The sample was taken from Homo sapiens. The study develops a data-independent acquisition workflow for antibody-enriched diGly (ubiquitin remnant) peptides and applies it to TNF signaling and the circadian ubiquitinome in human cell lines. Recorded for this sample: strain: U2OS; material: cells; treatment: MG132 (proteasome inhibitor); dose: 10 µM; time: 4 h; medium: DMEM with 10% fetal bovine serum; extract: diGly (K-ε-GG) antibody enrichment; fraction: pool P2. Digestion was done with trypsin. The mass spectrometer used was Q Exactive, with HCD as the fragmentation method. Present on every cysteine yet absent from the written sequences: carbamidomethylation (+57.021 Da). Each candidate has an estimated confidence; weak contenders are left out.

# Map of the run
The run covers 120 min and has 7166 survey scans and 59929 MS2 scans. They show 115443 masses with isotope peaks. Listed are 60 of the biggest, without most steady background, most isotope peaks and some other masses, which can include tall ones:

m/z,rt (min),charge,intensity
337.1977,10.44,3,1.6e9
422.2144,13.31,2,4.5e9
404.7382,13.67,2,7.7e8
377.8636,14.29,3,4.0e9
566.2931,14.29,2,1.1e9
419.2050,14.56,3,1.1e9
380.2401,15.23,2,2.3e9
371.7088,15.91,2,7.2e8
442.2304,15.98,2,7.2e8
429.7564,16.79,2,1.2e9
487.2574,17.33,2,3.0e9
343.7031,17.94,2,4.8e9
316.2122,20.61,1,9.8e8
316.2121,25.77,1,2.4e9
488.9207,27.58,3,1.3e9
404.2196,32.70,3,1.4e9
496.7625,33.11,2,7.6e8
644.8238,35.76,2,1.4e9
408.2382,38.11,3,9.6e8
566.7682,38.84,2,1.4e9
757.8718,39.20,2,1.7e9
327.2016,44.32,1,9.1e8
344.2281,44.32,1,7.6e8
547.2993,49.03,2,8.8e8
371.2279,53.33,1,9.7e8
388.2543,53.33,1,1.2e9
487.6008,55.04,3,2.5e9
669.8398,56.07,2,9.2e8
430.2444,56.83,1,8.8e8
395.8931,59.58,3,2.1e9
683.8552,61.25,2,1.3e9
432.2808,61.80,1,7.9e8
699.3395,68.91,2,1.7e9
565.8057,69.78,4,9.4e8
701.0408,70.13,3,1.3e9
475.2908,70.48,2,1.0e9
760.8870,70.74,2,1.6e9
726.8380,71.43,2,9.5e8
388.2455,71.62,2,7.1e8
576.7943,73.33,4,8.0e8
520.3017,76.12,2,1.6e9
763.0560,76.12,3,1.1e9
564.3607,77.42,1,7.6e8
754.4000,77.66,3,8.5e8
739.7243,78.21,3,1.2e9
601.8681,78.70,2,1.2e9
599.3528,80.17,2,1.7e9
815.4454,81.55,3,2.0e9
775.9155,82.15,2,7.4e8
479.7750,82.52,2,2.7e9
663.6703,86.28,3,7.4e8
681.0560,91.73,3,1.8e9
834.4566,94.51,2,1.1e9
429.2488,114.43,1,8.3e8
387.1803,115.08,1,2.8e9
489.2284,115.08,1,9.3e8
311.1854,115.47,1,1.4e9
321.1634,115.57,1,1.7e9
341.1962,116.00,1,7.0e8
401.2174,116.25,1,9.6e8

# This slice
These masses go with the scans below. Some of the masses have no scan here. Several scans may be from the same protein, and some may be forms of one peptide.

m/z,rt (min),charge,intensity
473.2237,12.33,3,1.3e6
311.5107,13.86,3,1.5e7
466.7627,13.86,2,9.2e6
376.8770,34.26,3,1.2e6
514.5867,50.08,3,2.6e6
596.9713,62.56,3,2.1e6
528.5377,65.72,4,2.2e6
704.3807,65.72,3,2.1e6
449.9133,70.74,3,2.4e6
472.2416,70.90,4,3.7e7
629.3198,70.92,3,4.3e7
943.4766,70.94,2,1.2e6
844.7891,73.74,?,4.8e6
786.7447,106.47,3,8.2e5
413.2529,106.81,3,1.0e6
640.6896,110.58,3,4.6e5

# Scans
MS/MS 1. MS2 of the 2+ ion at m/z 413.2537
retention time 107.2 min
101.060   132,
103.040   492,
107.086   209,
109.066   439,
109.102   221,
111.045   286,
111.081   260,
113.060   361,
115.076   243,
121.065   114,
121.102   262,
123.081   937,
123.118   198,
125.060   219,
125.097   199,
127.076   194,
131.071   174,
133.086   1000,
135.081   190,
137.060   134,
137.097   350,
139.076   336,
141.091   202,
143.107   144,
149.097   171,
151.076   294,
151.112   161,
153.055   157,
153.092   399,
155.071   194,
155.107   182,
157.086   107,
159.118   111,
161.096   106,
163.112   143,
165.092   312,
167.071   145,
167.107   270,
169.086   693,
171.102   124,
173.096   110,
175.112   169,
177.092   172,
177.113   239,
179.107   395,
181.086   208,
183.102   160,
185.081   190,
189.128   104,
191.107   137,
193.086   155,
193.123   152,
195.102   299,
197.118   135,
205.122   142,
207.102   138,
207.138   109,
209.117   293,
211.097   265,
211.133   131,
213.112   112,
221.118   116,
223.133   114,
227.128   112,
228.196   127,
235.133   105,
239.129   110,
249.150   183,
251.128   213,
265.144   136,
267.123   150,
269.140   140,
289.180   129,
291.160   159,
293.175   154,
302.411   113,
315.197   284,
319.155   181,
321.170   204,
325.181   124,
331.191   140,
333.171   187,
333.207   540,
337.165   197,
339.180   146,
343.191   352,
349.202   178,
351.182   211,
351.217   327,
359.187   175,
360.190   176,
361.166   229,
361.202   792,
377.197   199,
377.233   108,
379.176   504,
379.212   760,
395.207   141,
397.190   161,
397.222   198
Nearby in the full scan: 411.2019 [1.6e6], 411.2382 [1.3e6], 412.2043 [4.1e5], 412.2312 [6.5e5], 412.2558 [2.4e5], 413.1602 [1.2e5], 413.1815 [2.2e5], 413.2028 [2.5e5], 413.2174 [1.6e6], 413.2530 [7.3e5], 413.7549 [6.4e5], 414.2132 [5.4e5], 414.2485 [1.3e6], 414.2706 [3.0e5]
Possible peptides: not identified

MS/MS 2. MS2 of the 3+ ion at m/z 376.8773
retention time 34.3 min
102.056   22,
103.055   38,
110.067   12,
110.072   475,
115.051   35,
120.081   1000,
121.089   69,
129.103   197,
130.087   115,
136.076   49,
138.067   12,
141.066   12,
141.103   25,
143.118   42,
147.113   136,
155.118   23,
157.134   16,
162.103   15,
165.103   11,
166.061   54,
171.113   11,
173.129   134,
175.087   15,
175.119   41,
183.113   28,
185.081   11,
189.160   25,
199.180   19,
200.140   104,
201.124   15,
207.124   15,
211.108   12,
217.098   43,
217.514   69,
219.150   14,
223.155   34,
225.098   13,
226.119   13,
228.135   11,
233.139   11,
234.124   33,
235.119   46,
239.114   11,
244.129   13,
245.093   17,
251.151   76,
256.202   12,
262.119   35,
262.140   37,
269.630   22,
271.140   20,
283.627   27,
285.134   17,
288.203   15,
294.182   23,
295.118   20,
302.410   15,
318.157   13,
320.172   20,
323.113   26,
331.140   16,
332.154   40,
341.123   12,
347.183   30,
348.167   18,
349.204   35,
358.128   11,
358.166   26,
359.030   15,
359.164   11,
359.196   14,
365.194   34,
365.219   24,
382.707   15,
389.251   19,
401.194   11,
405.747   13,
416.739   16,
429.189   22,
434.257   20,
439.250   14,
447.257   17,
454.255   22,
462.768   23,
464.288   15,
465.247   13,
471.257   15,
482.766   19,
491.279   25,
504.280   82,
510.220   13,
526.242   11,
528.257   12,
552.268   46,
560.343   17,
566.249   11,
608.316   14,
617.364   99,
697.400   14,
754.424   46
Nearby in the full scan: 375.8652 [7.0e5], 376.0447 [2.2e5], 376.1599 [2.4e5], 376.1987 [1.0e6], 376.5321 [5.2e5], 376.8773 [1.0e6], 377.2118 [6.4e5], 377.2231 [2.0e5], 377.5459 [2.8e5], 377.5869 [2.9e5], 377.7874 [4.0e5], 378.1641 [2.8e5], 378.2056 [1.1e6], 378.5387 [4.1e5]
Possible peptides: {"FNLHLK(+114.04)DK": "99%"}
Protein: Isoform 2 of Reticulocalbin-2 (RCN2, Q14257-2)
Fragment annotation:
110.072: immonium H
120.081: immonium F
129.103: y1-H2O
130.087: y1-NH3
147.113: y1
200.140: internal NL-CO
223.155: internal LH-CO
228.135: internal NL
234.124: a2
244.129: y2-H2O
245.093: b2-NH3
251.151: internal LH
262.119: b2
262.140: y2
365.194: internal NLH
434.257: y6(2+)
471.257: internal LK(+114.04)D
482.766: y7-NH3(2+)
491.279: y7(2+)
504.280: y3
608.316: b5-NH3
617.364: y4
754.424: y5

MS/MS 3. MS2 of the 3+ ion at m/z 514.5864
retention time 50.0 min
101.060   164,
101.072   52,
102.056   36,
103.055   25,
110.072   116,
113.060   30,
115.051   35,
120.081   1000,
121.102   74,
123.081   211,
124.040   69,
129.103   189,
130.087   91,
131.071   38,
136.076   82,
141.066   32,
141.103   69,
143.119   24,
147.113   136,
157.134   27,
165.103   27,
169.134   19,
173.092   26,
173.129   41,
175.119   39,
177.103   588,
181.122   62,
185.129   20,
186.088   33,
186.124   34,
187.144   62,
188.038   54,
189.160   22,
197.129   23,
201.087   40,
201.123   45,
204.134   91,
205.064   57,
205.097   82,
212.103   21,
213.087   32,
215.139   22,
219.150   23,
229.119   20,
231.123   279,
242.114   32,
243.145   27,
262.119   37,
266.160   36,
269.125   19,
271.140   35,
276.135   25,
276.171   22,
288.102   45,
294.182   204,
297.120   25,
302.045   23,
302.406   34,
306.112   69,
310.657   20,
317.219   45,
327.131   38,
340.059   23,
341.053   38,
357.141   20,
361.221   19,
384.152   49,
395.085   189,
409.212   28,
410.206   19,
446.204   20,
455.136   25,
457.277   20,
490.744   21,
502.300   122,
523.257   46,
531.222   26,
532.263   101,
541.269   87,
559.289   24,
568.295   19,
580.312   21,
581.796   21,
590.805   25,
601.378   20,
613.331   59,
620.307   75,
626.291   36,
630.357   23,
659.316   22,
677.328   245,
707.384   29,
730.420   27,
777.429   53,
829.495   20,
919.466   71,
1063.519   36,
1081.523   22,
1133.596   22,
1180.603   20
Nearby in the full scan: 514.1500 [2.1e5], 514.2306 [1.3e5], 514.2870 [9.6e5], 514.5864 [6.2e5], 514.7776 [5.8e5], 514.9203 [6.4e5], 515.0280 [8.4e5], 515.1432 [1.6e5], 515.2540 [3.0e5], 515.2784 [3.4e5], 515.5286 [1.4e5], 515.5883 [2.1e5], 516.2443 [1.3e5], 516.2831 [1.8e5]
Possible peptides: {"GFGM(+15.99)TLK(+114.04)GPNDFK": "99%"}
Protein: Cap-specific mRNA (nucleoside-2'-O-)-methyltransferase 1 (CMTR1, Q8N1G2)
Fragment annotation:
120.081: immonium F
129.103: y1-H2O
130.087: y1-NH3
147.113: y1
177.103: a2
205.097: b2
262.119: b3
269.125: internal GPN
276.171: y2-H2O
288.102: internal GM(+15.99)T-H2O
294.182: y2
306.112: internal GM(+15.99)T
310.657: y5(2+)
327.131: internal PND
384.152: internal GPND
409.212: y3
446.204: b5-CH4SO
457.277: internal TLK(+114.04)
523.257: y4
559.289: b6-CH4SO
620.307: y5
659.316: y6-H2O
677.328: y6
919.466: y7
1133.596: y9

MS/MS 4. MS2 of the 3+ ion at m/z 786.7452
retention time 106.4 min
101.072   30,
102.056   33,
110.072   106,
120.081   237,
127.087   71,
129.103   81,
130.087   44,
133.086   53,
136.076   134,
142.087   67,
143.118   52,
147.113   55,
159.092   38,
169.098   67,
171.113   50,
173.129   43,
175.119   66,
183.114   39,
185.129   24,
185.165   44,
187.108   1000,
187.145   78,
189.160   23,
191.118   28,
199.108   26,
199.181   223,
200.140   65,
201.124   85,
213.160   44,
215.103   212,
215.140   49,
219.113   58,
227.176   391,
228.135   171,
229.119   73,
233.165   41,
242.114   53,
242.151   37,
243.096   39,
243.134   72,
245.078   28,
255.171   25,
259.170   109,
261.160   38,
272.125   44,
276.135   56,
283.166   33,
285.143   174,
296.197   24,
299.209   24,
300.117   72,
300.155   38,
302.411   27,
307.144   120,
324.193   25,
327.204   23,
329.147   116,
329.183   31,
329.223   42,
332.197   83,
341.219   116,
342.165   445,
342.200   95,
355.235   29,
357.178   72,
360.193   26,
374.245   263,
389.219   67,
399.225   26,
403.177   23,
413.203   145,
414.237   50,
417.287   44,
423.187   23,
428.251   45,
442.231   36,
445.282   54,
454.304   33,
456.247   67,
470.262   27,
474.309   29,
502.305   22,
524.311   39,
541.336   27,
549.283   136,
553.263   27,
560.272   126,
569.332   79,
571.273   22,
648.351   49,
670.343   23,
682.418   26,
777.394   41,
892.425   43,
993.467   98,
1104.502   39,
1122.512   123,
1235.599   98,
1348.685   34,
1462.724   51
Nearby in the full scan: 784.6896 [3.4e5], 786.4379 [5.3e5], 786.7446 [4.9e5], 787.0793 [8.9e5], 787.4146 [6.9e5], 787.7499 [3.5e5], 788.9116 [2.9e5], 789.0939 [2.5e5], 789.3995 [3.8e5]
Possible peptides: {"DVGGLEVLINLLETDEVK(+114.04)CK": "99%"}
Protein: Outer dynein arm-docking complex subunit 2 (ODAD2, Q5T2S8)
Fragment annotation:
102.056: immonium E
129.103: y1-H2O
130.087: y1-NH3
147.113: y1
187.108: a2
215.103: b2
228.135: internal GGL
272.125: b3
300.155: internal GLE
307.144: y2
324.193: internal LEV-H2O
327.204: internal VGGL
329.147: b4
341.219: internal LIN
342.200: internal LEV
357.178: internal GGLE
399.225: internal GLEV
414.237: a5
442.231: b5
454.304: internal LINL
470.262: internal NLLE
549.283: y3
553.263: b6-H2O
571.273: b6
648.351: y4
670.343: b7
777.394: y5
892.425: y6
993.467: y7
1104.502: y8-H2O
1122.512: y8
1235.599: y9
1348.685: y10
1462.724: y11

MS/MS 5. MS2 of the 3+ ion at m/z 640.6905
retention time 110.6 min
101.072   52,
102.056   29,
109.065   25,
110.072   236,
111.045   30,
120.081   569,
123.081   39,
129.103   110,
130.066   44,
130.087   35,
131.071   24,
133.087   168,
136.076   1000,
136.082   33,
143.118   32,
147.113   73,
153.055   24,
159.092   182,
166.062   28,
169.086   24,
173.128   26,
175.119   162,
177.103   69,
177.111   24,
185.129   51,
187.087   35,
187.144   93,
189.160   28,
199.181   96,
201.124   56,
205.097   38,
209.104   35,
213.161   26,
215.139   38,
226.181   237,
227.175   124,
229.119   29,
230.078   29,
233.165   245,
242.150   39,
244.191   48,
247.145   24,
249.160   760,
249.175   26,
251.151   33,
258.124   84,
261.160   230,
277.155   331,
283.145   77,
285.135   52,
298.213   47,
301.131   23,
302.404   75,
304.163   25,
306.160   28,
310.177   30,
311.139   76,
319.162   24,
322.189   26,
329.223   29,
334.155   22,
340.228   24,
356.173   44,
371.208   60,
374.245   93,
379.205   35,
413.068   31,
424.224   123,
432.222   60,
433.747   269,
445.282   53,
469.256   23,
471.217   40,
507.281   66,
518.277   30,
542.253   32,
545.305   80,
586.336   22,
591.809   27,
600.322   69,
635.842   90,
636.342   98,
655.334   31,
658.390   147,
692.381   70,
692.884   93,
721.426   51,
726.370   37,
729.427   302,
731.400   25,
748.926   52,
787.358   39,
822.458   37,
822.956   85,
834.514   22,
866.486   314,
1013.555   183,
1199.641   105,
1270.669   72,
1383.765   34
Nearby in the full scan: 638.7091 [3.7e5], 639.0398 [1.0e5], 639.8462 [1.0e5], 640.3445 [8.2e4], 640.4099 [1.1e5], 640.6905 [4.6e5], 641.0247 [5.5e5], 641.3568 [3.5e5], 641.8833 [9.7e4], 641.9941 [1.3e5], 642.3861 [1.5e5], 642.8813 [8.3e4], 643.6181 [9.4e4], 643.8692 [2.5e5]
Possible peptides: {"LYFLLAWFHAIIQER": "99%"}
Protein: Cytoplasmic dynein 1 heavy chain 1 (DYNC1H1, Q14204)
Fragment annotation:
101.072: immonium Q
102.056: immonium E
110.072: immonium H
120.081: immonium F
136.076: immonium Y
159.092: immonium W
175.119: y1
185.129: internal LA
199.181: internal LL-CO
209.104: internal HA
227.175: internal LL
233.165: internal FL-CO
242.150: internal IQ
249.160: a2
258.124: internal AW
261.160: internal FL
277.155: b2
283.145: internal YF-CO
285.135: internal FH
298.213: internal LLA
304.163: y2
306.160: internal WF-CO
311.139: internal YF
322.189: internal HAI
334.155: internal WF
356.173: internal FHA
371.208: internal LAW
374.245: internal FLL
424.224: b3
432.222: y3
433.747: y7(2+)
445.282: internal FLLA
469.256: internal FHAI
471.217: internal WFH
507.281: y8(2+)
518.277: internal LAWF
542.253: internal AWFH
545.305: y4
591.809: y9-NH3(2+)
600.322: y9(2+)
635.842: y10(2+)
636.342: y10(2+) M+1
658.390: y5
692.381: y11(2+)
692.884: y11(2+) M+1
721.426: b6
729.427: y6
748.926: y12(2+)
822.458: y13(2+)
866.486: y7
1013.555: y8
1199.641: y9
1270.669: y10
1383.765: y11

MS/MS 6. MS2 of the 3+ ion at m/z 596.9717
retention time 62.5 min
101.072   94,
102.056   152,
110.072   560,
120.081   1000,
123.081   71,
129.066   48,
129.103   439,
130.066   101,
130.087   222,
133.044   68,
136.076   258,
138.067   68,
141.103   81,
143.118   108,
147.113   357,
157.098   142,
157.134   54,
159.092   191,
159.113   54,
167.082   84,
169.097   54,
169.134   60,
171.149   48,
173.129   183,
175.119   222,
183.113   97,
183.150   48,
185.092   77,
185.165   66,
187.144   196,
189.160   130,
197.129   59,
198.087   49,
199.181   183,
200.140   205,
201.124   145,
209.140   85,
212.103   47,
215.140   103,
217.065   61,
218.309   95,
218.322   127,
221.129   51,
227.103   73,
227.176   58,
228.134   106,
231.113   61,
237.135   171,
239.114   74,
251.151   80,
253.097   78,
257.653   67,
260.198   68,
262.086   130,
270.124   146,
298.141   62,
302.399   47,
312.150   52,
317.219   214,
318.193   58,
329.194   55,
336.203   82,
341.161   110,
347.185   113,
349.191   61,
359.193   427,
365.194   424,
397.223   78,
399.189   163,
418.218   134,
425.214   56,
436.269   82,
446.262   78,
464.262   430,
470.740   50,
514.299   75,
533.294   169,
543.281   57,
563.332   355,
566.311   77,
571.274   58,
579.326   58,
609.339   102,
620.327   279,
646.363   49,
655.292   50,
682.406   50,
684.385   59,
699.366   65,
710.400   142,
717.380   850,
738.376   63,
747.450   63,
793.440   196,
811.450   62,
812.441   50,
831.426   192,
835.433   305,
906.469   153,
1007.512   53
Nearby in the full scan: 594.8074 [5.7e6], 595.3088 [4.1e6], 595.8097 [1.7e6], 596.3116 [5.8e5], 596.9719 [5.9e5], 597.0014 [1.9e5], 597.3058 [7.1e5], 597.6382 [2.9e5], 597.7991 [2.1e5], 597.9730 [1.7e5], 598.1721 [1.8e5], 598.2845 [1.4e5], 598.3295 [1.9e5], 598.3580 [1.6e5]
Possible peptides: {"NLHVVFTM(+15.99)NPSSEGLK": "99%"}
Protein: Cytoplasmic dynein 1 heavy chain 1 (DYNC1H1, Q14204)
Fragment annotation:
102.056: immonium E
110.072: immonium H
120.081: immonium F
129.103: y1-H2O
130.087: y1-NH3
147.113: y1
157.098: internal PS-CO
159.113: y3(2+)
167.082: internal PS-H2O
185.092: internal PS
200.140: a2
209.140: internal HV-CO
212.103: internal NP
228.134: b2
237.135: internal HV
251.151: internal LH
260.198: y2
262.086: internal M(+15.99)N
317.219: y3
336.203: internal HVV
347.185: b3-H2O
359.193: y7(2+)
365.194: b3
397.223: b7-H2O(2+)
436.269: a4
446.262: y4
464.262: b4
470.740: b8-H2O(2+)
533.294: y5
563.332: b5
571.274: internal PSSEGL
620.327: y6
682.406: a6
699.366: y7-H2O
710.400: b6
717.380: y7
793.440: b7-H2O
811.450: b7
831.426: y8

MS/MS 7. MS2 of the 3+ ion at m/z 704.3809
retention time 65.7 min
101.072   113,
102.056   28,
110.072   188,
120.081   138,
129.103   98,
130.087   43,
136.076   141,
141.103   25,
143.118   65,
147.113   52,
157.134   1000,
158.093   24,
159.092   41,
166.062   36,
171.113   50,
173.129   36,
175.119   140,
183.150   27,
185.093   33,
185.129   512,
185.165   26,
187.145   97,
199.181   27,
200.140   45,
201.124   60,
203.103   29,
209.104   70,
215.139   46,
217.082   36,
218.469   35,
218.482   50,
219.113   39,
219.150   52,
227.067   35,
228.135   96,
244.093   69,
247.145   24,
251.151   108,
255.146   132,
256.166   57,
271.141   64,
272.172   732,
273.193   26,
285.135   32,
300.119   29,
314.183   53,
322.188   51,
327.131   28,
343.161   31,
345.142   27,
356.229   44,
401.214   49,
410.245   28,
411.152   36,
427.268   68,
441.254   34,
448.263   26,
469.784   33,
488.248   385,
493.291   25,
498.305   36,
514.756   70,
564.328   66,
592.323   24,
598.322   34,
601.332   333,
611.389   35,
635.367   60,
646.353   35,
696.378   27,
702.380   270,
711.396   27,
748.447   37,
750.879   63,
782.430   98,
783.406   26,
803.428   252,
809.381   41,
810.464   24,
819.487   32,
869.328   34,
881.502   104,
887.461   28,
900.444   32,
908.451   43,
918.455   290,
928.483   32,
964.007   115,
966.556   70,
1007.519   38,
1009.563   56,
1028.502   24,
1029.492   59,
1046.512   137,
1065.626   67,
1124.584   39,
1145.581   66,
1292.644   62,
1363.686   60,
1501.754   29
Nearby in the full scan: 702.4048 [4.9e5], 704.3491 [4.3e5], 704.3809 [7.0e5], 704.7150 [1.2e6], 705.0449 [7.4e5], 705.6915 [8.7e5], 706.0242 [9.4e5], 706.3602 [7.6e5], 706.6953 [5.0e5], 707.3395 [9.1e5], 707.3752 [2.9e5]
Possible peptides: {"ALAK(+114.04)IHAFVQDTTLSEPR": "99%"}
Protein: Cap-specific mRNA (nucleoside-2'-O-)-methyltransferase 1 (CMTR1, Q8N1G2)
Fragment annotation:
101.072: immonium Q
102.056: immonium E
110.072: immonium H
120.081: immonium F
157.134: a2
158.093: y1-NH3
173.129: internal LS-CO
175.119: y1
185.093: internal TT-H2O
185.129: b2
187.145: internal TL-CO
200.140: internal VQ-CO
201.124: internal LS
203.103: internal TT
209.104: internal HA
215.139: internal TL
217.082: internal DT
219.113: internal AF
219.150: internal FV-CO
228.135: internal VQ
244.093: internal QD
247.145: internal FV
251.151: internal IH
255.146: y2-NH3
256.166: b3
272.172: y2
314.183: internal AK(+114.04)
322.188: internal IHA
327.131: internal QDT-H2O
343.161: internal VQD
345.142: internal QDT
356.229: internal K(+114.04)I
401.214: y3
410.245: b7(2+)
427.268: internal LAK(+114.04)
488.248: y4
493.291: internal K(+114.04)IH
498.305: b4
514.756: y9-H2O(2+)
564.328: internal AK(+114.04)IH
601.332: y5
611.389: b5
696.378: b12-H2O(2+)
702.380: y6
748.447: b6
750.879: y13(2+)
803.428: y7
819.487: b7
900.444: y8-H2O
918.455: y8
928.483: y15(2+)
964.007: y16(2+)
966.556: b8
1028.502: y9-H2O
1029.492: y9-NH3
1046.512: y9
1065.626: b9
1145.581: y10
1292.644: y11
1363.686: y12

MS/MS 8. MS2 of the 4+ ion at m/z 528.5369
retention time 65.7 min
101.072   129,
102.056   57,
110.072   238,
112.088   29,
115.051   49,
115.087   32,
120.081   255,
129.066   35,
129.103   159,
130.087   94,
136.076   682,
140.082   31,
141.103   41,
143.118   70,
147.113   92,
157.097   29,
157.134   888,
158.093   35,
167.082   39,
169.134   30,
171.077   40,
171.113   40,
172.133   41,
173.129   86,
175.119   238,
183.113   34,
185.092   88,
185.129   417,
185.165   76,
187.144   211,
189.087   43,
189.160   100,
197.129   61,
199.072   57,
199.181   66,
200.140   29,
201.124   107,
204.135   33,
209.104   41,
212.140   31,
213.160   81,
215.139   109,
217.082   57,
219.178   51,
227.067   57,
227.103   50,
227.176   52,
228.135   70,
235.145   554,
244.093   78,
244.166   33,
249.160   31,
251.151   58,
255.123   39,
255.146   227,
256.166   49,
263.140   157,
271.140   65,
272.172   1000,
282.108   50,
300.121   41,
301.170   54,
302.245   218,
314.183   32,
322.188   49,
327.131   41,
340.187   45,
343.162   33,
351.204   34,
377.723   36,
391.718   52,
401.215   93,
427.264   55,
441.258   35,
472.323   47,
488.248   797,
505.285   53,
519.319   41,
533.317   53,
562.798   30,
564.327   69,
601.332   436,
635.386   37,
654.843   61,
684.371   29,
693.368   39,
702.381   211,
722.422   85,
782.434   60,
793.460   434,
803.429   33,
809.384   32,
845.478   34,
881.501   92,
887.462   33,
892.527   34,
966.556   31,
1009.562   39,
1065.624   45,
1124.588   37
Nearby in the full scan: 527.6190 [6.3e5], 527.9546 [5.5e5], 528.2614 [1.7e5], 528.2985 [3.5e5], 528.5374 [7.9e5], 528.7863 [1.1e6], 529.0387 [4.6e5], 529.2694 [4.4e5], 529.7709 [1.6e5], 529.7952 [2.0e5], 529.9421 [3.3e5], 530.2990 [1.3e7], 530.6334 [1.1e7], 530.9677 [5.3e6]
The same neutral mass as scan 7, at another charge and at about the same time. The peaks in common include that scan's b9, y1, y2, y3, y4, y5, y6 and y7.
Possible peptides: {"ALAK(+114.04)IHAFVQDTTLSEPR": "99%"}
Protein: Cap-specific mRNA (nucleoside-2'-O-)-methyltransferase 1 (CMTR1, Q8N1G2)
Fragment annotation:
101.072: immonium Q
102.056: immonium E
110.072: immonium H
112.088: immonium R-NH3
120.081: immonium F
157.134: a2
158.093: y1-NH3
173.129: internal LS-CO
175.119: y1
183.113: internal LS-H2O
185.129: b2
187.144: internal TL-CO
189.087: internal DT-CO
197.129: internal TL-H2O
199.072: internal DT-H2O
200.140: internal VQ-CO
201.124: internal LS
209.104: internal HA
215.139: internal TL
217.082: internal DT
227.103: internal EP
228.135: internal VQ
244.093: internal QD
251.151: internal IH
255.146: y2-NH3
256.166: b3
272.172: y2
301.170: y5(2+)
314.183: internal AK(+114.04)
322.188: internal IHA
343.162: internal VQD
401.215: y3
488.248: y4
533.317: b9(2+)
564.327: internal AK(+114.04)IH
601.332: y5
684.371: y6-H2O
702.381: y6
803.429: y7
966.556: b8
1065.624: b9

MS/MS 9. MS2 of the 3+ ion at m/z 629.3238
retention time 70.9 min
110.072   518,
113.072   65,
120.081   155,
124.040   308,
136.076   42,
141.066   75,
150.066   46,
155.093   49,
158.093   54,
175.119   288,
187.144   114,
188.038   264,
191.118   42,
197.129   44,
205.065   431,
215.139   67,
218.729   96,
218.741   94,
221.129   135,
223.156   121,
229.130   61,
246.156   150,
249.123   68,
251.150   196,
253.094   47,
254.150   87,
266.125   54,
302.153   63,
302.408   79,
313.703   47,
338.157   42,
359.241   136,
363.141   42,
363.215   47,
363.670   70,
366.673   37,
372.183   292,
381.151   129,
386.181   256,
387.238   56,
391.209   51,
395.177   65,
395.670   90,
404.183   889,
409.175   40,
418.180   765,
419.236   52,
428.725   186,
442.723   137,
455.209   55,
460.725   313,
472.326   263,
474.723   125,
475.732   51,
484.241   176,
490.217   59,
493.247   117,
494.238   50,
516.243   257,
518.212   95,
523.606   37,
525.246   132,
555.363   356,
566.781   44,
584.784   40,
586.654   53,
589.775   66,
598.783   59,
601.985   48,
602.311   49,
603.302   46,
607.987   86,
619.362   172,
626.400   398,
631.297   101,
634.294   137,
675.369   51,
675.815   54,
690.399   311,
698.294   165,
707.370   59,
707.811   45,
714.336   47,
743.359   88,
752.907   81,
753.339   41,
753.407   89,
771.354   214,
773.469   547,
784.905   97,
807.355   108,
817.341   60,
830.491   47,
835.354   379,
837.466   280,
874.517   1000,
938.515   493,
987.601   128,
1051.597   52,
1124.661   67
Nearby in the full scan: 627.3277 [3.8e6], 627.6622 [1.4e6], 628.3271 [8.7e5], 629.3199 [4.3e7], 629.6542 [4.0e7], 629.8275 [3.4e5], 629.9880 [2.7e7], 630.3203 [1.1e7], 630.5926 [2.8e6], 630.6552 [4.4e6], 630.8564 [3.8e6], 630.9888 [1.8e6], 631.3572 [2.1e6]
Possible peptides: {"GM(+15.99)LHQDHITFAM(+15.99)LLAR": "90%"}
Protein: Cytoplasmic dynein 1 heavy chain 1 (DYNC1H1, Q14204)
Fragment annotation:
110.072: immonium H
120.081: immonium F
141.066: b2-CH4SO
158.093: y1-NH3
175.119: y1
205.065: b2
229.130: y2-NH3
246.156: y2
254.150: b3-CH4SO
359.241: y3
381.151: internal HQD
387.238: y7-CH4SO(2+)
391.209: b4-CH4SO
409.175: b7-H2O(2+)
418.180: b7(2+)
419.236: y7(2+)
455.209: b4
472.326: y4
474.723: b8(2+)
494.238: internal LHQD
516.243: b9-H2O(2+)
518.212: internal HQDH
523.606: y13(3+)
525.246: b9(2+)
555.363: y5-CH4SO
589.775: b10-H2O(2+)
598.783: b10(2+)
607.987: prec-CH4SO(3+)
619.362: y5
626.400: y6-CH4SO
634.294: b11(2+)
690.399: y6
698.294: b6
707.370: y12-H2O(2+)
707.811: b12(2+)
752.907: y13-CH4SO(2+)
753.407: y13-CH4SO(2+) M+1
771.354: b7-CH4SO
773.469: y7-CH4SO
784.905: y13(2+)
807.355: a7
817.341: b7-H2O
835.354: b7
837.466: y7
874.517: y8-CH4SO
938.515: y8
987.601: y9-CH4SO
1051.597: y9
1124.661: y10-CH4SO

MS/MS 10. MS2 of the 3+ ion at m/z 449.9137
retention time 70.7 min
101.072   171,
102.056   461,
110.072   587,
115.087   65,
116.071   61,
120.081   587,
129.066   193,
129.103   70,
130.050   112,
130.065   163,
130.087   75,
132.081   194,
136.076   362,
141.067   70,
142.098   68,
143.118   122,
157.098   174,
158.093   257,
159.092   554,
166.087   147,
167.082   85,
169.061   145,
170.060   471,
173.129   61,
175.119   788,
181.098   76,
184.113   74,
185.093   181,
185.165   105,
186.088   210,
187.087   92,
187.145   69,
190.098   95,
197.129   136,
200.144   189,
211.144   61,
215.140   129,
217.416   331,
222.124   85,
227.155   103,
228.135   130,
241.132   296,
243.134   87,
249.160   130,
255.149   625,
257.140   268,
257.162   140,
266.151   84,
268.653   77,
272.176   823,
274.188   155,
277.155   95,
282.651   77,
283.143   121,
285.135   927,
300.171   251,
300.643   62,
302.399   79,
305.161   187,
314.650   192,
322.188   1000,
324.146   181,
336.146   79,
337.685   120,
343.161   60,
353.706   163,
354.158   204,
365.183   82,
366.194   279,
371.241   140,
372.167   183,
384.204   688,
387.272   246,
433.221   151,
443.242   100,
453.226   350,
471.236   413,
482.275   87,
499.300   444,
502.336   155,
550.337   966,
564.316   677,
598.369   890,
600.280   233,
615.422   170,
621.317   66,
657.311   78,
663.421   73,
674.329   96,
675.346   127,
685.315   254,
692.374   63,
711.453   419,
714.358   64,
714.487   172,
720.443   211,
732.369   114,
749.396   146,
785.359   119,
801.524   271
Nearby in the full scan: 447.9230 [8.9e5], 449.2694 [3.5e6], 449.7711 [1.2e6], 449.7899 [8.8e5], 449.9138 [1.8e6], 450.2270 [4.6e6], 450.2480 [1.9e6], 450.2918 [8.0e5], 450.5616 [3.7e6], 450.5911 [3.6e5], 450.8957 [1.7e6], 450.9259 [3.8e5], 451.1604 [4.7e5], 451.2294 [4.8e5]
Possible peptides: {"HFVPM(+15.99)GLYIVR": "99%"}
Protein: Cap-specific mRNA (nucleoside-2'-O-)-methyltransferase 1 (CMTR1, Q8N1G2)
Fragment annotation:
110.072: immonium H
120.081: immonium F
136.076: immonium Y
158.093: y1-NH3
175.119: y1
241.132: b4(2+)
257.140: a2
257.162: y2-NH3
274.188: y2
285.135: b2
314.650: b5(2+)
343.161: b6(2+)
366.194: b3-H2O
384.204: b3
387.272: y3
550.337: y4
621.317: b6-CH4SO
663.421: y5
685.315: b6
720.443: y6
Probably mixed in: HFSVEGQLEFR [z=3] - y2 322.188, b3 372.167, b4 471.236, y4 564.316, b5 600.280, y5 692.374, y6 749.396, b7 785.359

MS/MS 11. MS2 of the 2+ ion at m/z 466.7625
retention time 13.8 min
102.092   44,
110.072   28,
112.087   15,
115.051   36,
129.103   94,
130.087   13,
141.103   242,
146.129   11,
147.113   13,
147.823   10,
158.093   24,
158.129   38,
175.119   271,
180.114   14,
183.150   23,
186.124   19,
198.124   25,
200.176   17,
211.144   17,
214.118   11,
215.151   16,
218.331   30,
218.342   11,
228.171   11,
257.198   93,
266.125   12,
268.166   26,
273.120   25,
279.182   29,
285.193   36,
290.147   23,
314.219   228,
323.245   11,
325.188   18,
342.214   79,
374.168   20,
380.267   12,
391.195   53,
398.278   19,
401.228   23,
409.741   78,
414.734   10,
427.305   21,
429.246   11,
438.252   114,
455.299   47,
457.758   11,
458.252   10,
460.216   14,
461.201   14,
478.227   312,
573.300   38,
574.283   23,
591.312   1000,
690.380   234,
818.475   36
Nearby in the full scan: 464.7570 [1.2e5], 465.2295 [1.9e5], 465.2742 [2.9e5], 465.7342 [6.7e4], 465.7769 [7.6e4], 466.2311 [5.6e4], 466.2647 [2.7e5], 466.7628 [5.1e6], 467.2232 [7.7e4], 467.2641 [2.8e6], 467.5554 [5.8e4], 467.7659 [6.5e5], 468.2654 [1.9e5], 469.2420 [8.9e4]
Possible peptides: {"K(+114.04)VLSTDR": "95%"}
Protein: BLOC-2 complex member HPS6 (HPS6, Q86YV9)
Fragment annotation:
112.087: immonium R-NH3
158.093: y1-NH3
175.119: y1
215.151: a1
273.120: y2-NH3
290.147: y2
314.219: a2
325.188: b2-NH3
342.214: b2
374.168: y3-NH3
391.195: y3
427.305: a3
455.299: b3
457.758: prec-H2O(2+)
458.252: prec-NH3(2+)
460.216: y4-H2O
461.201: y4-NH3
478.227: y4
573.300: y5-H2O
574.283: y5-NH3
591.312: y5
690.380: y6

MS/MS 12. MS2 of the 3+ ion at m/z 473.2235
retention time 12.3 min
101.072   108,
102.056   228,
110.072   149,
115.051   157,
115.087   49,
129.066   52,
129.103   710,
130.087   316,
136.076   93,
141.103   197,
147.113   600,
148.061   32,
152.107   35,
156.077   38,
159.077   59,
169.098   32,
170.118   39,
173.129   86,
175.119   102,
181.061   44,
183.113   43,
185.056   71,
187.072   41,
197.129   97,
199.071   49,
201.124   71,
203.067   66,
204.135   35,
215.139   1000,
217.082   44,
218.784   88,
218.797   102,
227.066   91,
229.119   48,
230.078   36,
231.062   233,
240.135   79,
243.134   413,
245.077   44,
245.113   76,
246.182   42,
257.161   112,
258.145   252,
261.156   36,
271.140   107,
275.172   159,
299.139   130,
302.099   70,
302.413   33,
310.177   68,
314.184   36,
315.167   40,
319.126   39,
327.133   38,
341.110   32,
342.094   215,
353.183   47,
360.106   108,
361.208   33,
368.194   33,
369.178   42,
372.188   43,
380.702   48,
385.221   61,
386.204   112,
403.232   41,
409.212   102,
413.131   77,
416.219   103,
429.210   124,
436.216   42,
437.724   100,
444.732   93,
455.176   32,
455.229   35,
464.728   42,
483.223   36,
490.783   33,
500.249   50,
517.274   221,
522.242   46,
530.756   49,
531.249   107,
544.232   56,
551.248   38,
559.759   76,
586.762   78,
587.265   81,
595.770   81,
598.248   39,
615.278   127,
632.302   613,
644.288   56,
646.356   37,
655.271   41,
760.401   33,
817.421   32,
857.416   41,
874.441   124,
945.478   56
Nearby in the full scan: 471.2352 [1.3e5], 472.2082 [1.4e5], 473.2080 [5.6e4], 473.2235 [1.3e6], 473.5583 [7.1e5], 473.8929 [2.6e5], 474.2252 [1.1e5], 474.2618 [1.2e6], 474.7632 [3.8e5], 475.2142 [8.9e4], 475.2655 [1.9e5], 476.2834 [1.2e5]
Possible peptides: {"LEDDAK(+114.04)DNQQK": "99%"}
Protein: Cytoplasmic dynein 1 heavy chain 1 (DYNC1H1, Q14204)
Fragment annotation:
101.072: immonium Q
102.056: immonium E
129.103: y1-H2O
130.087: y1-NH3
147.113: y1
159.077: internal DA-CO
187.072: internal DA
203.067: internal DD-CO
215.139: a2
217.082: internal ED-CO
227.066: internal ED-H2O
230.078: internal DN
231.062: internal DD
243.134: b2
245.077: internal ED
257.161: y2-H2O
258.145: y2-NH3
275.172: y2
302.099: internal DDA
314.184: internal AK(+114.04)
342.094: internal EDD-H2O
360.106: internal EDD
385.221: y3-H2O
386.204: y3-NH3
403.232: y3
429.210: y6-NH3(2+)
437.724: y6(2+)
455.176: b4-H2O
464.728: y7-NH3(2+)
500.249: y4-NH3
517.274: y4
522.242: y8-NH3(2+)
530.756: y8(2+)
544.232: b5
615.278: y5-NH3
632.302: y5
857.416: y6-NH3
874.441: y6
945.478: y7

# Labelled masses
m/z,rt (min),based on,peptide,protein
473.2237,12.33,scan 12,LEDDAK(+114.04)DNQQK,DYNC1H1
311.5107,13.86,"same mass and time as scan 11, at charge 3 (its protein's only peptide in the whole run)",K(+114.04)VLSTDR,HPS6 (rests on one peptide)
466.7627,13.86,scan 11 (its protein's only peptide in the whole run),K(+114.04)VLSTDR,HPS6 (rests on one peptide)
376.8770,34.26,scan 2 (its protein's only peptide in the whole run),FNLHLK(+114.04)DK,RCN2 (rests on one peptide)
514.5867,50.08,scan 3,GFGM(+15.99)TLK(+114.04)GPNDFK,CMTR1
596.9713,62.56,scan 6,NLHVVFTM(+15.99)NPSSEGLK,DYNC1H1
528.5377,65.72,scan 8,ALAK(+114.04)IHAFVQDTTLSEPR,CMTR1
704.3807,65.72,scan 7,ALAK(+114.04)IHAFVQDTTLSEPR,CMTR1
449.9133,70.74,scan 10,HFVPM(+15.99)GLYIVR,CMTR1
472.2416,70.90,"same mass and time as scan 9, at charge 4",GM(+15.99)LHQDHITFAM(+15.99)LLAR,DYNC1H1
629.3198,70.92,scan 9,GM(+15.99)LHQDHITFAM(+15.99)LLAR,DYNC1H1
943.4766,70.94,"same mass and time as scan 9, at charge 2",GM(+15.99)LHQDHITFAM(+15.99)LLAR,DYNC1H1
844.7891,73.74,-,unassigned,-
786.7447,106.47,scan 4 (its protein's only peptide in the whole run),DVGGLEVLINLLETDEVK(+114.04)CK,ODAD2 (rests on one peptide)
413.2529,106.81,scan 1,unassigned,-
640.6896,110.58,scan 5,LYFLLAWFHAIIQER,DYNC1H1

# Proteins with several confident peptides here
- Scans 3, 7, 8 and 10: 3 peptides of Cap-specific mRNA (nucleoside-2'-O-)-methyltransferase 1 (CMTR1, Q8N1G2). These scans cover residues 297-309, 510-527 and 742-752 of its 835 residues.
- Scans 5, 6, 9 and 12: 4 peptides of Cytoplasmic dynein 1 heavy chain 1 (DYNC1H1, Q14204). These scans cover residues 3061-3076, 3419-3429, 3874-3889 and 4179-4193 of its 4646 residues.